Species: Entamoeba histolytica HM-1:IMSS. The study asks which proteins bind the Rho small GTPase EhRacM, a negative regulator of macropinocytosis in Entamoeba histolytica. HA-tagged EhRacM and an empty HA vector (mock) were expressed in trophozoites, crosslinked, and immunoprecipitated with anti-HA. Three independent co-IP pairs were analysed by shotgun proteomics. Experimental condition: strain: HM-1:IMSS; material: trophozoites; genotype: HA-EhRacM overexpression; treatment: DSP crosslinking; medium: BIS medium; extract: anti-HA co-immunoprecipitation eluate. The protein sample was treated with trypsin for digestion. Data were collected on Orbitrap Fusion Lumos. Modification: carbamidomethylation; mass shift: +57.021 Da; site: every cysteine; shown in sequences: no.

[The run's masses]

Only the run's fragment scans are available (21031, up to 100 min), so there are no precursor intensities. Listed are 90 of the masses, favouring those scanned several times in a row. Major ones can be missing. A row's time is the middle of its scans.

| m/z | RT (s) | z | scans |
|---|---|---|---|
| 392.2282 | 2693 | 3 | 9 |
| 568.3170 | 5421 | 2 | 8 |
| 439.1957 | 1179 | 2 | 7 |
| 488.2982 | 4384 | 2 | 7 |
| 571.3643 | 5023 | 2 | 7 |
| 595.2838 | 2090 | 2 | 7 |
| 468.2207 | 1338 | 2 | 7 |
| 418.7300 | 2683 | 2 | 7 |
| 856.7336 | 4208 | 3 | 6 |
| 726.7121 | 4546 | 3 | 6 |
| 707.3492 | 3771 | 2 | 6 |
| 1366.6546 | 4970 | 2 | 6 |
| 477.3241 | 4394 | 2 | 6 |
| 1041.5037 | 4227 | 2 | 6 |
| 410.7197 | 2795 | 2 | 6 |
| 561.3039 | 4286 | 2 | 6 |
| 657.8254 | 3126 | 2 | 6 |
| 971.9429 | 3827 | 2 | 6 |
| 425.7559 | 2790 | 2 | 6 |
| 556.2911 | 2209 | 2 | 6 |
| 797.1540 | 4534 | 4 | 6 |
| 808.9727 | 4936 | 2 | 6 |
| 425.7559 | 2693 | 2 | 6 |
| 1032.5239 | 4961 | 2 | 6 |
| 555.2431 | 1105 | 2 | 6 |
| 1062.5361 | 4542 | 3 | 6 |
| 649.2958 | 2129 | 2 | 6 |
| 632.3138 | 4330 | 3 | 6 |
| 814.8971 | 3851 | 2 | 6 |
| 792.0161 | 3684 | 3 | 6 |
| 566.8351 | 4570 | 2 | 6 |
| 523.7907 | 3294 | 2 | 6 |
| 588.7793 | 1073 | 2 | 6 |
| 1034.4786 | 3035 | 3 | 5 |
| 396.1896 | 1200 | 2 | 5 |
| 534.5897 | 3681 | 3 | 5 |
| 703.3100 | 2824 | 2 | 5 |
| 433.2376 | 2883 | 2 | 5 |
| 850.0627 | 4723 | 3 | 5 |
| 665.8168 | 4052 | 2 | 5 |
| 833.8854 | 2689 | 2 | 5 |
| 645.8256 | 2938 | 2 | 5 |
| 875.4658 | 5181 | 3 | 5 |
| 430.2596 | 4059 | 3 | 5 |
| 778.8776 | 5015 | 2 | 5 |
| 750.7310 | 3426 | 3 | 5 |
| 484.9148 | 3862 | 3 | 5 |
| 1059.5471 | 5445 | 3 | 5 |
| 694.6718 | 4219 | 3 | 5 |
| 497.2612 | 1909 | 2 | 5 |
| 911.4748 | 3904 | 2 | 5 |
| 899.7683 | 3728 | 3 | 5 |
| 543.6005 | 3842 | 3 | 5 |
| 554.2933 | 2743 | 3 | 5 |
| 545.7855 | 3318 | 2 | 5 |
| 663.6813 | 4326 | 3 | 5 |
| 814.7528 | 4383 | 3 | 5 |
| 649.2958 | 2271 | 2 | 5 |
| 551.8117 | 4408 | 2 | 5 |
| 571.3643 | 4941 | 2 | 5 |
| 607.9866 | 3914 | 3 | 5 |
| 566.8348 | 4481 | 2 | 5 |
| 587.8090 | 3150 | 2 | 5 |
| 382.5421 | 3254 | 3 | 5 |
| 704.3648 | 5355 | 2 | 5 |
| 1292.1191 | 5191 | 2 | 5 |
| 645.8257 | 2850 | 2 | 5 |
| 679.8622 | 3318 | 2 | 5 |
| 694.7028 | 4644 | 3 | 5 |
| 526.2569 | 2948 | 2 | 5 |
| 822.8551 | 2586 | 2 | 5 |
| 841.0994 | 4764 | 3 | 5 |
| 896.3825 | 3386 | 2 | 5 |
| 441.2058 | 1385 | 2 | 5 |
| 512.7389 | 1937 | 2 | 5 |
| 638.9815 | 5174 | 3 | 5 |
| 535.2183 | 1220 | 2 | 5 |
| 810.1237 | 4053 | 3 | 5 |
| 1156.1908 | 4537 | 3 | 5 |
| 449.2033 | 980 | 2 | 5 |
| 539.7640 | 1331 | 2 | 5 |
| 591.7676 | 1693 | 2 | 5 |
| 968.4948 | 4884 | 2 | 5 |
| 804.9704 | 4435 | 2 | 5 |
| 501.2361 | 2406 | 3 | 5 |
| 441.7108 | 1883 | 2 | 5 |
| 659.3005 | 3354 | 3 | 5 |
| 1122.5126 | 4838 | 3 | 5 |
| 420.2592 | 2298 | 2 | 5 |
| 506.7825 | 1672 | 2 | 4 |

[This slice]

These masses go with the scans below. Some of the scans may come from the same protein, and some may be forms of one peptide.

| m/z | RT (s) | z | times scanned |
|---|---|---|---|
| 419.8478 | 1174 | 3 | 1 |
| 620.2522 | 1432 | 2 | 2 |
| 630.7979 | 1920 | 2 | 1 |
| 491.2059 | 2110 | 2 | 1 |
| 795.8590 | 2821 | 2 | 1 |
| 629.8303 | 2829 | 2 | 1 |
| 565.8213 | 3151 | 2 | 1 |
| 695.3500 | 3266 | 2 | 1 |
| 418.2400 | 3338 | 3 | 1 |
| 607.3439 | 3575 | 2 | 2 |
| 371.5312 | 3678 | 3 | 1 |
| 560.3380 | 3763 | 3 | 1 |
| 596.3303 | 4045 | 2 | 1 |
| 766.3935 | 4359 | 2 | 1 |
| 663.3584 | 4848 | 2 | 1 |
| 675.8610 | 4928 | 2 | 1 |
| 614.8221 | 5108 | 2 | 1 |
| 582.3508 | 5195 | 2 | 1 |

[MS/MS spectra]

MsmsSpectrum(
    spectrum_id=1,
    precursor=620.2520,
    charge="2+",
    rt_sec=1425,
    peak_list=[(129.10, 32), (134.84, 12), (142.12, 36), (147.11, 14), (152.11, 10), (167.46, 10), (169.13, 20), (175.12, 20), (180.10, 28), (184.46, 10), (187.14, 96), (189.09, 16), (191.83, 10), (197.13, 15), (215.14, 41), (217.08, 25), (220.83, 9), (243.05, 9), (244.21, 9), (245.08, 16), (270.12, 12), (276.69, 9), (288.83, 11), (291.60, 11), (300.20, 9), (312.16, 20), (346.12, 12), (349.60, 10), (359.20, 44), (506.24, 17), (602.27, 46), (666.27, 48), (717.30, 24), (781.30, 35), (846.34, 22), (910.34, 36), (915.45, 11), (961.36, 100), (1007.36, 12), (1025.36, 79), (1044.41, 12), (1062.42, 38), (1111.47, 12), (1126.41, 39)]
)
Peptide call: LTDEDCM[Oxidation]PSR
ID confidence: 0.99
Identified fragments:
175.12,y1
187.14,a2
189.09,int. TD-CO
197.13,b2-H2O
215.14,b2
217.08,int. TD
245.08,int. DE
312.16,b3-H2O
346.12,int. TDE
359.20,y3
506.24,y4
602.27,y5-CH4SO
666.27,y5
717.30,y6-CH4SO
781.30,y6
846.34,y7-CH4SO
910.34,y7
961.36,y8-CH4SO
1007.36,y8-H2O
1025.36,y8
1062.42,y9-CH4SO
1126.41,y9

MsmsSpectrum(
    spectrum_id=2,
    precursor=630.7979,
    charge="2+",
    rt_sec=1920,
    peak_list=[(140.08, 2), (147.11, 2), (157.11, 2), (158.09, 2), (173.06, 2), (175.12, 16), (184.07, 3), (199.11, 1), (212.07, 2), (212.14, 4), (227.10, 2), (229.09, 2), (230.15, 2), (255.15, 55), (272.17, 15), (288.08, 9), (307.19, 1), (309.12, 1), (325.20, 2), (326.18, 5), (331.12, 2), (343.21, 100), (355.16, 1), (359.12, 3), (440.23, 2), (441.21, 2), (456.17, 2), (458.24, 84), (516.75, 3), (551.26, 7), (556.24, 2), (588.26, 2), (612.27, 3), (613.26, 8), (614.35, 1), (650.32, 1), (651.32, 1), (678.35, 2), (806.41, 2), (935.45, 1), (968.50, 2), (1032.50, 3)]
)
Peptide call: NNPEQAEAM[Oxidation]IK
ID confidence: 0.90
Identified fragments:
147.11,y1
212.07,b2-NH3
229.09,b2
309.12,b3-NH3
516.75,y9++
614.35,y6-CH4SO
678.35,y6
806.41,y7
935.45,y8
968.50,y9-CH4SO
1032.50,y9

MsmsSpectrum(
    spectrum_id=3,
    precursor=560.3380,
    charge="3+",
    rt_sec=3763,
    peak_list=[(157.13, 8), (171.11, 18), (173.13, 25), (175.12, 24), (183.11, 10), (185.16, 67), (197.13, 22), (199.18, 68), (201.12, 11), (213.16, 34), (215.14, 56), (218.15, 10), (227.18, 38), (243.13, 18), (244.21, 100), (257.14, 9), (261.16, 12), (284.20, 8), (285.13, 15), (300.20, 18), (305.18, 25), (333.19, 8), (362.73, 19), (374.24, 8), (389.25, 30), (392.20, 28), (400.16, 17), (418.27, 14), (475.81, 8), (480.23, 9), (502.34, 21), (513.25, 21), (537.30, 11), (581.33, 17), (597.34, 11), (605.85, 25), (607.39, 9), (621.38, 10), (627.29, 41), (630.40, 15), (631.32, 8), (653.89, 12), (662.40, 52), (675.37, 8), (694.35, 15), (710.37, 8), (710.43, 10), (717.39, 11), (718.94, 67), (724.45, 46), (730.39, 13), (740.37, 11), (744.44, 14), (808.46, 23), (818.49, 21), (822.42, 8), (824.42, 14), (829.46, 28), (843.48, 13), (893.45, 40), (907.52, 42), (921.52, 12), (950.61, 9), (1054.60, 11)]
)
Peptide call: ELIIRPNVNQITIR
ID confidence: 0.99
Identified fragments:
175.12,y1
215.14,a2
243.13,b2
389.25,y3
502.34,y4
597.34,y10-NH3++
605.85,y10++
607.39,b5-H2O
630.40,y5
653.89,y11-NH3++
662.40,y11++
710.43,y12-NH3++
718.94,y12++
744.44,y6
818.49,b7-H2O
1054.60,y9
Looks chimeric with: HFDINLNNEYLSAK (3+), giving y2 218.15, b2 285.13, y3 305.18, b3 400.16, y4 418.27, b4 513.25, y5 581.33, b5 627.29, y6 710.37, b6 740.37, y7 824.42

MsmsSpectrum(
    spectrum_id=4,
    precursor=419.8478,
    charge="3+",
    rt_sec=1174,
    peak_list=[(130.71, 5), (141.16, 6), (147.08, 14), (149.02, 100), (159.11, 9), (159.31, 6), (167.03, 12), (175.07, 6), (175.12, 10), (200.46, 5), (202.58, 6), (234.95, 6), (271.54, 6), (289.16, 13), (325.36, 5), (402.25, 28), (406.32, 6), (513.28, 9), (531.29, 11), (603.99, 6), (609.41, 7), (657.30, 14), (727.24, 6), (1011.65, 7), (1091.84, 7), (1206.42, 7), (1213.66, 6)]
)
Peptide call: GNHECEEINR
ID confidence: 0.90
Identified fragments:
175.12,y1
289.16,y2
402.25,y3
513.28,y4-H2O
531.29,y4
727.24,b6

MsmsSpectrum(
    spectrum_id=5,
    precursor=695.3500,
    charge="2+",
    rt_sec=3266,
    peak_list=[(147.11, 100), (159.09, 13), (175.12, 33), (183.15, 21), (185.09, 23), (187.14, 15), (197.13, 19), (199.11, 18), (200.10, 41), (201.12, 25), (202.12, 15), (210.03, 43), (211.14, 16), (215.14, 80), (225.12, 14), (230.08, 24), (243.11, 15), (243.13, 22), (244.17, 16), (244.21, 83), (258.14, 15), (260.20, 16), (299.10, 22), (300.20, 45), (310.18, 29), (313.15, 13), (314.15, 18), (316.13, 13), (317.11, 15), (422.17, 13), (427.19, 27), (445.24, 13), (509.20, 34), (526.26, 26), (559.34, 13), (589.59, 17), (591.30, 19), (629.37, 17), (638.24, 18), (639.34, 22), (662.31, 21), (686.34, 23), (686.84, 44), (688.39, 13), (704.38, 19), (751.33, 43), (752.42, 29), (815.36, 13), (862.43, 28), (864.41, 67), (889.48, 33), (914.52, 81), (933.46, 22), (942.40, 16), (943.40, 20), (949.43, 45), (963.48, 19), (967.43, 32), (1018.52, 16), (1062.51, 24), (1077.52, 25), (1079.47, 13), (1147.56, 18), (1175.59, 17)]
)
Peptide call: EIEEHLTDLYK
ID confidence: 0.99
Identified fragments:
147.11,y1
215.14,a2
225.12,b2-H2O
243.13,b2
310.18,y2
445.24,y7++
639.34,y5
686.34,p-H2O++
686.84,p-NH3++
752.42,y6
889.48,y7
949.43,b8-H2O
967.43,b8
1018.52,y8
1062.51,b9-H2O
1147.56,y9

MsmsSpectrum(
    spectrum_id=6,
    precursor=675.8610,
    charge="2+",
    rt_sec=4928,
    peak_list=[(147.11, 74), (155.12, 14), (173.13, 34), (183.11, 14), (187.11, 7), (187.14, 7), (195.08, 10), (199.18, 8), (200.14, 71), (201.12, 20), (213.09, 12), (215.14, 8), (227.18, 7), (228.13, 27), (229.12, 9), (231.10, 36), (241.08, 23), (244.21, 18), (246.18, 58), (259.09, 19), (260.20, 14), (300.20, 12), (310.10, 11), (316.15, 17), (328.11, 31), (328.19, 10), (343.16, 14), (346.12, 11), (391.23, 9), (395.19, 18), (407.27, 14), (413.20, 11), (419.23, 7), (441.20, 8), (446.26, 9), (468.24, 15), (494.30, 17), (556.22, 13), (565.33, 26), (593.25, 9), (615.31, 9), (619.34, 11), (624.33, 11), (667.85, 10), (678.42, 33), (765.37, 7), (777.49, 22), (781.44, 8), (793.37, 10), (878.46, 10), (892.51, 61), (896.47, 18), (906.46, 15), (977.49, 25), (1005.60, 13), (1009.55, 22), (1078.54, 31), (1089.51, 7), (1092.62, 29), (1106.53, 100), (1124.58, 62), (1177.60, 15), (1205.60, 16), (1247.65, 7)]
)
Peptide call: EESIDVIASFIK
ID confidence: 0.99
Identified fragments:
147.11,y1
231.10,a2
241.08,b2-H2O
259.09,b2
260.20,y2
316.15,int. SID
328.11,b3-H2O
328.19,int. IDV
346.12,b3
407.27,y3
419.23,int. IASF
441.20,b4-H2O
494.30,y4
556.22,b5-H2O
565.33,y5
678.42,y6
777.49,y7
892.51,y8
1005.60,y9
1092.62,y10

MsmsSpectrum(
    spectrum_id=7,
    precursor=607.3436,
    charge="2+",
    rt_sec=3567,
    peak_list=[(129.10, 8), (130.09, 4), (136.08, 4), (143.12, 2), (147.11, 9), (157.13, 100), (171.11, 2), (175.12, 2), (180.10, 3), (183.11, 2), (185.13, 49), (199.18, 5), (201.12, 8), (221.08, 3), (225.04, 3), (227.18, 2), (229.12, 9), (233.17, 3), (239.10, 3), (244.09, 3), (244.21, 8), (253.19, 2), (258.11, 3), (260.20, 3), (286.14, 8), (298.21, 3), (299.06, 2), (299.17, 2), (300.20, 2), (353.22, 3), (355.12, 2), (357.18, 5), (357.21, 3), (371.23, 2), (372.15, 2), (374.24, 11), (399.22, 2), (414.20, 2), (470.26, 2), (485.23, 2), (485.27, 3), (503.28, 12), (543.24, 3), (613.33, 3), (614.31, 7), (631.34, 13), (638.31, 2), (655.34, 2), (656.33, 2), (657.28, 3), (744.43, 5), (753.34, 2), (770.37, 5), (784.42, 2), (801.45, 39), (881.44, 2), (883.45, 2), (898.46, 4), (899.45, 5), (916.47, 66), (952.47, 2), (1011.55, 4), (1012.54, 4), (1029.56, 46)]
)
Peptide call: AIIDGLQENLK
ID confidence: 0.99
Identified fragments:
129.10,y1-H2O
130.09,y1-NH3
143.12,int. GL-CO
147.11,y1
157.13,a2
171.11,int. GL
185.13,b2
199.18,int. II-CO
201.12,int. ID-CO
227.18,int. II
229.12,int. ID
244.09,int. EN
258.11,int. QE
260.20,y2
286.14,int. IDG
298.21,b3
299.17,int. GLQ
357.18,int. ENL
357.21,y3-NH3
372.15,int. QEN
374.24,y3
399.22,int. IIDG
414.20,int. DGLQ
470.26,b5
485.23,int. LQEN
485.27,y4-H2O
503.28,y4
613.33,y5-H2O
614.31,y5-NH3
631.34,y5
744.43,y6
784.42,y7-NH3
801.45,y7
898.46,y8-H2O
899.45,y8-NH3
916.47,y8
1011.55,y9-H2O
1012.54,y9-NH3
1029.56,y9

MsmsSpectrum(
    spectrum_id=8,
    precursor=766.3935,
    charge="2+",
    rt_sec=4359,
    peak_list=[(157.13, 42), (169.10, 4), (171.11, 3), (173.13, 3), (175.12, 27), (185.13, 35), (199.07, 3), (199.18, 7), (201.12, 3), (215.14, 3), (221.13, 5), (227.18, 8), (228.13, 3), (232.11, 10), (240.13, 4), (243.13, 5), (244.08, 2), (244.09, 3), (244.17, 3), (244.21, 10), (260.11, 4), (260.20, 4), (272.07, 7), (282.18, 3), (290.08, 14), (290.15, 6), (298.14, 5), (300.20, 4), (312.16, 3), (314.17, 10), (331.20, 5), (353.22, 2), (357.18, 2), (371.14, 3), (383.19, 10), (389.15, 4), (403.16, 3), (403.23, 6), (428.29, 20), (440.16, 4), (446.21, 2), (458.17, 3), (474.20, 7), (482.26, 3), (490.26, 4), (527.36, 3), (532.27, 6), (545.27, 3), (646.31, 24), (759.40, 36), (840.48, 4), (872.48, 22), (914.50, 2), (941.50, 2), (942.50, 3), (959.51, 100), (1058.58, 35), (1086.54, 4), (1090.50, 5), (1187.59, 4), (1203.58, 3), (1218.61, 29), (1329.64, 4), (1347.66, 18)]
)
Peptide call: ALECVSLLNEIDR
ID confidence: 0.99
Identified fragments:
157.13,a2
173.13,int. SL-CO
175.12,y1
185.13,b2
199.18,int. LL-CO
201.12,int. SL
215.14,int. LE-CO
227.18,int. LL
228.13,int. LN
232.11,int. CV-CO
243.13,int. LE
244.09,int. NE
260.11,int. CV
272.07,int. EC-H2O
290.08,int. EC
290.15,y2
314.17,b3
357.18,int. LNE
371.14,int. ECV-H2O
389.15,int. ECV
403.16,int. LEC
403.23,y3
446.21,a4
474.20,b4
532.27,y4
646.31,y5
759.40,y6
872.48,y7
941.50,y8-H2O
959.51,y8
1058.58,y9
1218.61,y10
1329.64,y11-H2O
1347.66,y11

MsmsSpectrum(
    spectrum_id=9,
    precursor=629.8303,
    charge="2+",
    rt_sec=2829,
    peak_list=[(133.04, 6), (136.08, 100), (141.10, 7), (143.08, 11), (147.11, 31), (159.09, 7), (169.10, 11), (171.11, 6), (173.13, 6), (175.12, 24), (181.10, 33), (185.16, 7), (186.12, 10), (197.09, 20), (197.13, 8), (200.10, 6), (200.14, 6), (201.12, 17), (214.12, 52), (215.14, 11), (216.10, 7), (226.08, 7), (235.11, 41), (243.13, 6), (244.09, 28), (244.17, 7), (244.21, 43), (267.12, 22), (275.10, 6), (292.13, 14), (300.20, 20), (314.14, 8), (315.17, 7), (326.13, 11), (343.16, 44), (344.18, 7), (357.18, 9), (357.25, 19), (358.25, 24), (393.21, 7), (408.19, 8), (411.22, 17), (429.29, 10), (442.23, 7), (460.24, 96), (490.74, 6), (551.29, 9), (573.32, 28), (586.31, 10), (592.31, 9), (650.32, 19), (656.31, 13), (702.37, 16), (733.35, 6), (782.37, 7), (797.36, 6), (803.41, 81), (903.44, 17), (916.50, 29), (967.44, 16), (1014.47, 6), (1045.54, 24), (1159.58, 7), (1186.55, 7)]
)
Peptide call: VNEITELPSEK
ID confidence: 0.99
Identified fragments:
147.11,y1
186.12,a2
197.09,b2-NH3
197.13,int. IT-H2O
214.12,b2
215.14,int. IT
216.10,int. NE-CO
226.08,int. NE-H2O
243.13,int. EI
244.09,int. NE
314.14,int. PSE
315.17,a3
326.13,b3-NH3
343.16,b3
344.18,int. EIT
357.18,int. NEI
442.23,y4-H2O
460.24,y4
573.32,y5
702.37,y6
803.41,y7
916.50,y8
1045.54,y9
1159.58,y10

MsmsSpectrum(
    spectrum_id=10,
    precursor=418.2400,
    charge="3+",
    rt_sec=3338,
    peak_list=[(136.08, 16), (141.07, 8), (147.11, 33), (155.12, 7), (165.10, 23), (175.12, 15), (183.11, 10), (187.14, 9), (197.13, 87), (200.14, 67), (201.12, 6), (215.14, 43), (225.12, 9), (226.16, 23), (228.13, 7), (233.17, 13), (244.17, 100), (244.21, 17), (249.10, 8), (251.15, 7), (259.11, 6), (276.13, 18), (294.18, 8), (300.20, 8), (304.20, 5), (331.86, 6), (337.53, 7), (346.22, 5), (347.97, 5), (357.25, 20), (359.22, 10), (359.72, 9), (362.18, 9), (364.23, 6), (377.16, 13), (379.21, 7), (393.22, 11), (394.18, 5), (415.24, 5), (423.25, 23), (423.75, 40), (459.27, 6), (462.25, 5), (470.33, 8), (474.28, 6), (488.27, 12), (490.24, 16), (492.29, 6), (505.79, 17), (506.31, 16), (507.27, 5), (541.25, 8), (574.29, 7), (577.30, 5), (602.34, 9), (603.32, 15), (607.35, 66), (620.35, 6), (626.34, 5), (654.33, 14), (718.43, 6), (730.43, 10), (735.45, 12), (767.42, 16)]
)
Peptide call: ELFQQHLLPK
ID confidence: 0.99
Identified fragments:
147.11,y1
215.14,a2
225.12,b2-H2O
226.16,y2-H2O
244.17,y2
304.20,y5++
337.53,y8+++
357.25,y3
359.72,y6-NH3++
364.23,int. HLL
379.21,int. QHL
394.18,int. QQH
423.75,y7-NH3++
470.33,y4
492.29,int. QHLL
505.79,y8++
507.27,int. QQHL
541.25,int. FQQH
718.43,y6-NH3
735.45,y6

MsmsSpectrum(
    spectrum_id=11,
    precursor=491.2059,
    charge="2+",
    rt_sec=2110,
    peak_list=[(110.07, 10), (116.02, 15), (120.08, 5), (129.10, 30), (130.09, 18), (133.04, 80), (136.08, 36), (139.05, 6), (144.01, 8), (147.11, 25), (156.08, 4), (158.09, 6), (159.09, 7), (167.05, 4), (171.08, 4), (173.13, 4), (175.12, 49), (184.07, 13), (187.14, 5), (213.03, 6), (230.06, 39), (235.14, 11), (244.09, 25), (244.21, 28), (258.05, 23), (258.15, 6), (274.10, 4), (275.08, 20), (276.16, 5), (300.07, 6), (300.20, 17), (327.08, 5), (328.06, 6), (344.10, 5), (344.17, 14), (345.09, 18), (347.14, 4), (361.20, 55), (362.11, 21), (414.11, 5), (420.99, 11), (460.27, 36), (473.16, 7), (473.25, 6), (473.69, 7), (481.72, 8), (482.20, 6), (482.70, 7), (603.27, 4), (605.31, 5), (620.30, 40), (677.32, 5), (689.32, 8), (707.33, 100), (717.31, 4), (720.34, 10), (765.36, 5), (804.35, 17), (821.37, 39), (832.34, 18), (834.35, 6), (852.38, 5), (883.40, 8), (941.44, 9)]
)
Peptide call: CNSCVWR
ID confidence: 0.99
Identified fragments:
133.04,a1
158.09,y1-NH3
159.09,imm W
175.12,y1
258.05,b2-NH3
275.08,b2
344.10,b3-H2O
344.17,y2-NH3
345.09,b3-NH3
347.14,int. SCV
361.20,y2
362.11,b3
460.27,y3
482.20,p-H2O++
482.70,p-NH3++
603.27,y4-NH3
620.30,y4
689.32,y5-H2O
707.33,y5
804.35,y6-NH3
821.37,y6

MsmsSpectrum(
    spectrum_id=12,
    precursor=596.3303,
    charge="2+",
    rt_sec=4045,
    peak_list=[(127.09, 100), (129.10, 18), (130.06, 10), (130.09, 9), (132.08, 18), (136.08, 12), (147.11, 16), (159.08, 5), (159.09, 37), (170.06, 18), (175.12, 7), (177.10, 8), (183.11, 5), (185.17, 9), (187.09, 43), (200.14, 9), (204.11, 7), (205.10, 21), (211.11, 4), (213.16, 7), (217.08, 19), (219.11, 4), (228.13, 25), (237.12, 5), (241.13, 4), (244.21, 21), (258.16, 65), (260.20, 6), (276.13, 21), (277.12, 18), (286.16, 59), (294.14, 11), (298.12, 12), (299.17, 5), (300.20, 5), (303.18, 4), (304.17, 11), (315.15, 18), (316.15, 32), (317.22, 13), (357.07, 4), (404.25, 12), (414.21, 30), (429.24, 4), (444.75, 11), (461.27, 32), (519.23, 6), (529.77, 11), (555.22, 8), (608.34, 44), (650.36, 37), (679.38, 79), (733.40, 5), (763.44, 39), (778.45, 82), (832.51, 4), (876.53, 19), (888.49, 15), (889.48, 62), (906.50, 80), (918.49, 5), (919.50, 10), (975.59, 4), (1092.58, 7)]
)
Peptide call: VWQVAFGSGLK
ID confidence: 0.99
Identified fragments:
129.10,y1-H2O
130.09,y1-NH3
147.11,y1
159.09,imm W
177.10,int. FG-CO
200.14,int. QV-CO
205.10,int. FG
219.11,int. AF
228.13,int. QV
258.16,a2
260.20,y2
276.13,int. AFG
286.16,b2
299.17,int. QVA
315.15,int. WQ
317.22,y3
404.25,y4
414.21,b3
444.75,y9-H2O++
461.27,y5
608.34,y6
679.38,y7
778.45,y8
888.49,y9-H2O
889.48,y9-NH3
906.50,y9
1092.58,y10

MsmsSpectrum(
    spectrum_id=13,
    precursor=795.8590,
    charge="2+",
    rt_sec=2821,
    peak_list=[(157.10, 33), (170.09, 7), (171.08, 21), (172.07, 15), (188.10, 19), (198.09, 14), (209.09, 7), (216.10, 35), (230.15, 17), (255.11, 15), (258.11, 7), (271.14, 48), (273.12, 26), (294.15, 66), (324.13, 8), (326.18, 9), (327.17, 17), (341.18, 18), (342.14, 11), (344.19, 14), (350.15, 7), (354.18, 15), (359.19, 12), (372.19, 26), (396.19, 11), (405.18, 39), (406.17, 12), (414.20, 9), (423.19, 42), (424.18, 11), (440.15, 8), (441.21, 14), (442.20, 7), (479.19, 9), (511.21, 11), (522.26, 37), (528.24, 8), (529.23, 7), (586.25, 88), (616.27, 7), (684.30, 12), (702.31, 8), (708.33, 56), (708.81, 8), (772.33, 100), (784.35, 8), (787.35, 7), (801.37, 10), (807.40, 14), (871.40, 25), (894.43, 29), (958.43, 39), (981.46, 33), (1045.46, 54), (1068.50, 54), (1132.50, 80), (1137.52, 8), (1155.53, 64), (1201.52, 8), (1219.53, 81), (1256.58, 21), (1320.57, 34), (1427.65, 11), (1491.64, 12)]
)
Peptide call: VGNTSSSSVWYEM[Oxidation]K
ID confidence: 0.99
Identified fragments:
157.10,b2
172.07,int. GN
188.10,int. NT-CO
198.09,int. NT-H2O
216.10,int. NT
230.15,y2-CH4SO
255.11,int. GNT-H2O
271.14,b3
273.12,int. GNT
294.15,y2
344.19,a4
350.15,int. WY
354.18,b4-H2O
359.19,y3-CH4SO
372.19,b4
405.18,y3-H2O
423.19,y3
440.15,int. YEM[Oxidation]
441.21,b5-H2O
442.20,b5-NH3
479.19,int. WYE
522.26,y4-CH4SO
528.24,b6-H2O
586.25,y4
702.31,b8-H2O
708.33,y5-CH4SO
708.81,y12-H2O++
772.33,y5
787.35,p-NH3++
801.37,b9-H2O
807.40,y6-CH4SO
871.40,y6
894.43,y7-CH4SO
958.43,y7
981.46,y8-CH4SO
1045.46,y8
1068.50,y9-CH4SO
1132.50,y9
1155.53,y10-CH4SO
1201.52,y10-H2O
1219.53,y10
1256.58,y11-CH4SO
1320.57,y11
1427.65,y13-CH4SO
1491.64,y13

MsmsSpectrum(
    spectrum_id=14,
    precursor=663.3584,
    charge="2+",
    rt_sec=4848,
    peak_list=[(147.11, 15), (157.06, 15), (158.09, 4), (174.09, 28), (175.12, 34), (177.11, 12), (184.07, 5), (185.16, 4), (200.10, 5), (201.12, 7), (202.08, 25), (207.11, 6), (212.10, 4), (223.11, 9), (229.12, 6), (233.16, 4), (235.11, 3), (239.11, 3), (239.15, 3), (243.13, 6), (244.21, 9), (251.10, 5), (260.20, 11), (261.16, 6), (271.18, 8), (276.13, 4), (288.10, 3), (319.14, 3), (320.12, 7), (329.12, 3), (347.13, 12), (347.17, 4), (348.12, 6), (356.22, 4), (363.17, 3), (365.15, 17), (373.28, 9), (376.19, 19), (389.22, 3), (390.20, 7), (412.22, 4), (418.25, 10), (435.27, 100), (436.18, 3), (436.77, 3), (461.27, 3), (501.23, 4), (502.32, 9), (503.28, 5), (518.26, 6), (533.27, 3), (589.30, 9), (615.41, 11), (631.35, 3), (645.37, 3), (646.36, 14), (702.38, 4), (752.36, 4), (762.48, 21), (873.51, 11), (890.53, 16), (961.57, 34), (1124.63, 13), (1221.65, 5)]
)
Peptide call: NSYAQFLEILK
ID confidence: 0.99
Identified fragments:
147.11,y1
174.09,a2
184.07,b2-H2O
202.08,b2
260.20,y2
347.13,b3-H2O
347.17,int. AQF
348.12,b3-NH3
356.22,int. LEI
363.17,int. YAQ
365.15,b3
373.28,y3
389.22,int. QFL
390.20,int. FLE
436.18,b4
436.77,y7-H2O++
502.32,y4
503.28,int. FLEI
518.26,int. QFLE
615.41,y5
762.48,y6
873.51,y7-NH3
890.53,y7
961.57,y8
1124.63,y9

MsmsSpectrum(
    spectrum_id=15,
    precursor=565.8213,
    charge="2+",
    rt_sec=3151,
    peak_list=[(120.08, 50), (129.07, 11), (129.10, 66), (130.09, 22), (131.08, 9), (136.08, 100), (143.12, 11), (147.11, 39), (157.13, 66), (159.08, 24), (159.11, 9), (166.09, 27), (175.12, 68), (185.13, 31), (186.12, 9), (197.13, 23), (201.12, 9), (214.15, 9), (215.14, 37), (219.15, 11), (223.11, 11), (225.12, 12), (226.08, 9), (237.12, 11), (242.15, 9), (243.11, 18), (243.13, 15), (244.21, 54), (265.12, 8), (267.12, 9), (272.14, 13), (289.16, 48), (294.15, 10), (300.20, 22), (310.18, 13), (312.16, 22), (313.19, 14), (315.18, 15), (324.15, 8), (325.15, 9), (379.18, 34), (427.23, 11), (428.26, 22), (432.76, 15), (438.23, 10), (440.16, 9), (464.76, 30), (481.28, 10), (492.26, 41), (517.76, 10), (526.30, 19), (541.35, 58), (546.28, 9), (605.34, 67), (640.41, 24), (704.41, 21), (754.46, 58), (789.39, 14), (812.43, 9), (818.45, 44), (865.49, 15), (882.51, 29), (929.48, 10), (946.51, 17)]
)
Peptide call: ALQNVIIGM[Oxidation]R
ID confidence: 0.99
Identified fragments:
157.13,a2
175.12,y1
185.13,b2
313.19,b3
315.18,y3-CH4SO
379.18,y3
427.23,b4
428.26,y4-CH4SO
492.26,y4
526.30,b5
541.35,y5-CH4SO
605.34,y5
640.41,y6-CH4SO
704.41,y6
754.46,y7-CH4SO
818.45,y7
882.51,y8-CH4SO
929.48,y8-NH3
946.51,y8

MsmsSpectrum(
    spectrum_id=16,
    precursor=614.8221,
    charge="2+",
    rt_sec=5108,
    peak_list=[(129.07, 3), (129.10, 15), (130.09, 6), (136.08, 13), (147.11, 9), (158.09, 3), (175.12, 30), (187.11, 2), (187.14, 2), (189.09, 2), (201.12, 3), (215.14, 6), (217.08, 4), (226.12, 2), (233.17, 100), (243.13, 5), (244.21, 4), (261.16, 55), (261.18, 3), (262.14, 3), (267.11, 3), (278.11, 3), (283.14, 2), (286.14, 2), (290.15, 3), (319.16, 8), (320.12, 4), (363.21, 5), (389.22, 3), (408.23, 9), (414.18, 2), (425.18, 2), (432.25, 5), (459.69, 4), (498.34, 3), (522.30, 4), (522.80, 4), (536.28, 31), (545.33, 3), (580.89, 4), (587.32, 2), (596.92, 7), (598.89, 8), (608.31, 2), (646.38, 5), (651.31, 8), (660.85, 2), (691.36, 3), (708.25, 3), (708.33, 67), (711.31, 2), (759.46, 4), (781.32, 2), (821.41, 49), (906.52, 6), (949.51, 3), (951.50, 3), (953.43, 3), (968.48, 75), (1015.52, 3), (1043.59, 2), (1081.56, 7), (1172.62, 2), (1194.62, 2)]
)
Peptide call: FLFLGDFVDR
ID confidence: 0.99
Identified fragments:
158.09,y1-NH3
175.12,y1
233.17,a2
261.16,b2
286.14,int. LGD
290.15,y2
320.12,int. GDF
389.22,y3
408.23,b3
536.28,y4
651.31,y5
708.33,y6
821.41,y7
968.48,y8
1081.56,y9

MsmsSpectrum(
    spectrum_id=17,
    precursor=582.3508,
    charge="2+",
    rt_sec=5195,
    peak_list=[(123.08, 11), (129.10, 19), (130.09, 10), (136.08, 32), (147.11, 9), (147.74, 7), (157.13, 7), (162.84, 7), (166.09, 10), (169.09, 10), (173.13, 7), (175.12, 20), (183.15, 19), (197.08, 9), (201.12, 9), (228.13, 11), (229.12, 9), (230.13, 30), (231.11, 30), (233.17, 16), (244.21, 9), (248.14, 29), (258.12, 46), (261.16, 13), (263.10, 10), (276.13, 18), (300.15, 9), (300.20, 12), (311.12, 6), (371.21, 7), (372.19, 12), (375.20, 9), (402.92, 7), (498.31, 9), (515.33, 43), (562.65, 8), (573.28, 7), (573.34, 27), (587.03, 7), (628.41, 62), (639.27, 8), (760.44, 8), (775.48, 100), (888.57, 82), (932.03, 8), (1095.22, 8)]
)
Peptide call: QFIFLNILR
ID confidence: 0.99
Identified fragments:
175.12,y1
228.13,int. LN
233.17,int. FI-CO
248.14,a2
258.12,b2-H2O
261.16,int. FI
276.13,b2
371.21,b3-H2O
372.19,b3-NH3
375.20,int. FLN
498.31,y4-NH3
515.33,y4
573.34,p-H2O++
628.41,y5
775.48,y6
888.57,y7

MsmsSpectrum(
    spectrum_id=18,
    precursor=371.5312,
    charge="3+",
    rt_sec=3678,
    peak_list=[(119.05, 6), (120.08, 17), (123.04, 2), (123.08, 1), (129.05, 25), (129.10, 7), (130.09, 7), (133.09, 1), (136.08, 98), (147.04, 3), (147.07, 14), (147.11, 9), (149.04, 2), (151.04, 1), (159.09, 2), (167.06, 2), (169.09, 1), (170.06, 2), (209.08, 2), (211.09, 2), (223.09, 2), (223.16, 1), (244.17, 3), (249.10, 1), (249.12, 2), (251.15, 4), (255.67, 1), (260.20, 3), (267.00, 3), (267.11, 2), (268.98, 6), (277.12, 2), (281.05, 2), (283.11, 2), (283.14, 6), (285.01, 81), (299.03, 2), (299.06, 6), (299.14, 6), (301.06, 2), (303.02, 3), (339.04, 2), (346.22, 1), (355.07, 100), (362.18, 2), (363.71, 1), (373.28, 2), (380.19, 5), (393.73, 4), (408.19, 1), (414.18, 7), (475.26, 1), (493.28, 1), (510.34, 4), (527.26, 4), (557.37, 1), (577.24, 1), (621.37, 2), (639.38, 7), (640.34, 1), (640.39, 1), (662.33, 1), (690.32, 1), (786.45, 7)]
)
Peptide call: YYFEHLLK
ID confidence: 0.99
Identified fragments:
120.08,imm F
129.10,y1-H2O
130.09,y1-NH3
136.08,imm Y
147.11,y1
255.67,y4++
260.20,y2
299.14,a2
362.18,int. EHL-H2O
373.28,y3
380.19,int. EHL
393.73,y6++
414.18,int. FEH
475.26,y7++
493.28,int. EHLL
510.34,y4
527.26,int. FEHL
577.24,int. YFEH
621.37,y5-H2O
639.38,y5
786.45,y6

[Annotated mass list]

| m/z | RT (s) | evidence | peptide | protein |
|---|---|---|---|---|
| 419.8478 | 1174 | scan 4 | GNHECEEINR | Serine/threonine-protein phosphatase (C4LTY6) |
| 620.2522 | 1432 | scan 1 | LTDEDCM[Oxidation]PSR | 3-ketoacyl-CoA synthase (C4M2E3) |
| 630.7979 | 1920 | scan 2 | NNPEQAEAM[Oxidation]IK | Ccaat-box-binding transcription factor, putative (C4M8Q0) |
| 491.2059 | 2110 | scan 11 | CNSCVWR | 3-ketoacyl-CoA synthase (C4M2E3) |
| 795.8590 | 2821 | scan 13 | VGNTSSSSVWYEM[Oxidation]K | 3-ketoacyl-CoA synthase (C4M2E3) |
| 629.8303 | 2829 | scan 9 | VNEITELPSEK | Ccaat-box-binding transcription factor, putative (C4M8Q0) |
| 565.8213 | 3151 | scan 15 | ALQNVIIGM[Oxidation]R | Ccaat-box-binding transcription factor, putative (C4M8Q0) |
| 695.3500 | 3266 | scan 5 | EIEEHLTDLYK | Ccaat-box-binding transcription factor, putative (C4M8Q0) |
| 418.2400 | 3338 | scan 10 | ELFQQHLLPK | Ccaat-box-binding transcription factor, putative (C4M8Q0) |
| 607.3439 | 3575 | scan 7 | AIIDGLQENLK | 3-ketoacyl-CoA synthase (C4M2E3) |
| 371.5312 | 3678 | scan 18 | YYFEHLLK | Ccaat-box-binding transcription factor, putative (C4M8Q0) |
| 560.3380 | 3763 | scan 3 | ELIIRPNVNQITIR | Ccaat-box-binding transcription factor, putative (C4M8Q0) |
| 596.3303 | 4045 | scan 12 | VWQVAFGSGLK | 3-ketoacyl-CoA synthase (C4M2E3) |
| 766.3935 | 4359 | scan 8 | ALECVSLLNEIDR | Ccaat-box-binding transcription factor, putative (C4M8Q0) |
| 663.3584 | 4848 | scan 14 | NSYAQFLEILK | Ccaat-box-binding transcription factor, putative (C4M8Q0) |
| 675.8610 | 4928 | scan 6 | EESIDVIASFIK | Ccaat-box-binding transcription factor, putative (C4M8Q0) |
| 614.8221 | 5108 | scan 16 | FLFLGDFVDR | Serine/threonine-protein phosphatase (C4LTY6) |
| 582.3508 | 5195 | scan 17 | QFIFLNILR | Ccaat-box-binding transcription factor, putative (C4M8Q0) |

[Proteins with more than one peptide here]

- Scans 1, 7, 11, 12 and 13: 5 peptides of 3-ketoacyl-CoA synthase (EHI_158240, C4M2E3). These scans cover residues 421-441, 447-460 and 474-491 of its 495 residues.
- Scans 2, 3, 5, 6, 8, 9, 10, 14, 15, 17 and 18: 11 peptides of Ccaat-box-binding transcription factor, putative (EHI_132370, C4M8Q0). These scans cover residues 113-122, 144-162, 237-250, 264-274, 293-302, 313-323, 333-345, 357-376 and 382-393 of its 718 residues.
- Scans 4 and 16: 2 peptides of Serine/threonine-protein phosphatase (EHI_067900, C4LTY6). These scans cover residues 82-91 and 118-127 of its 294 residues.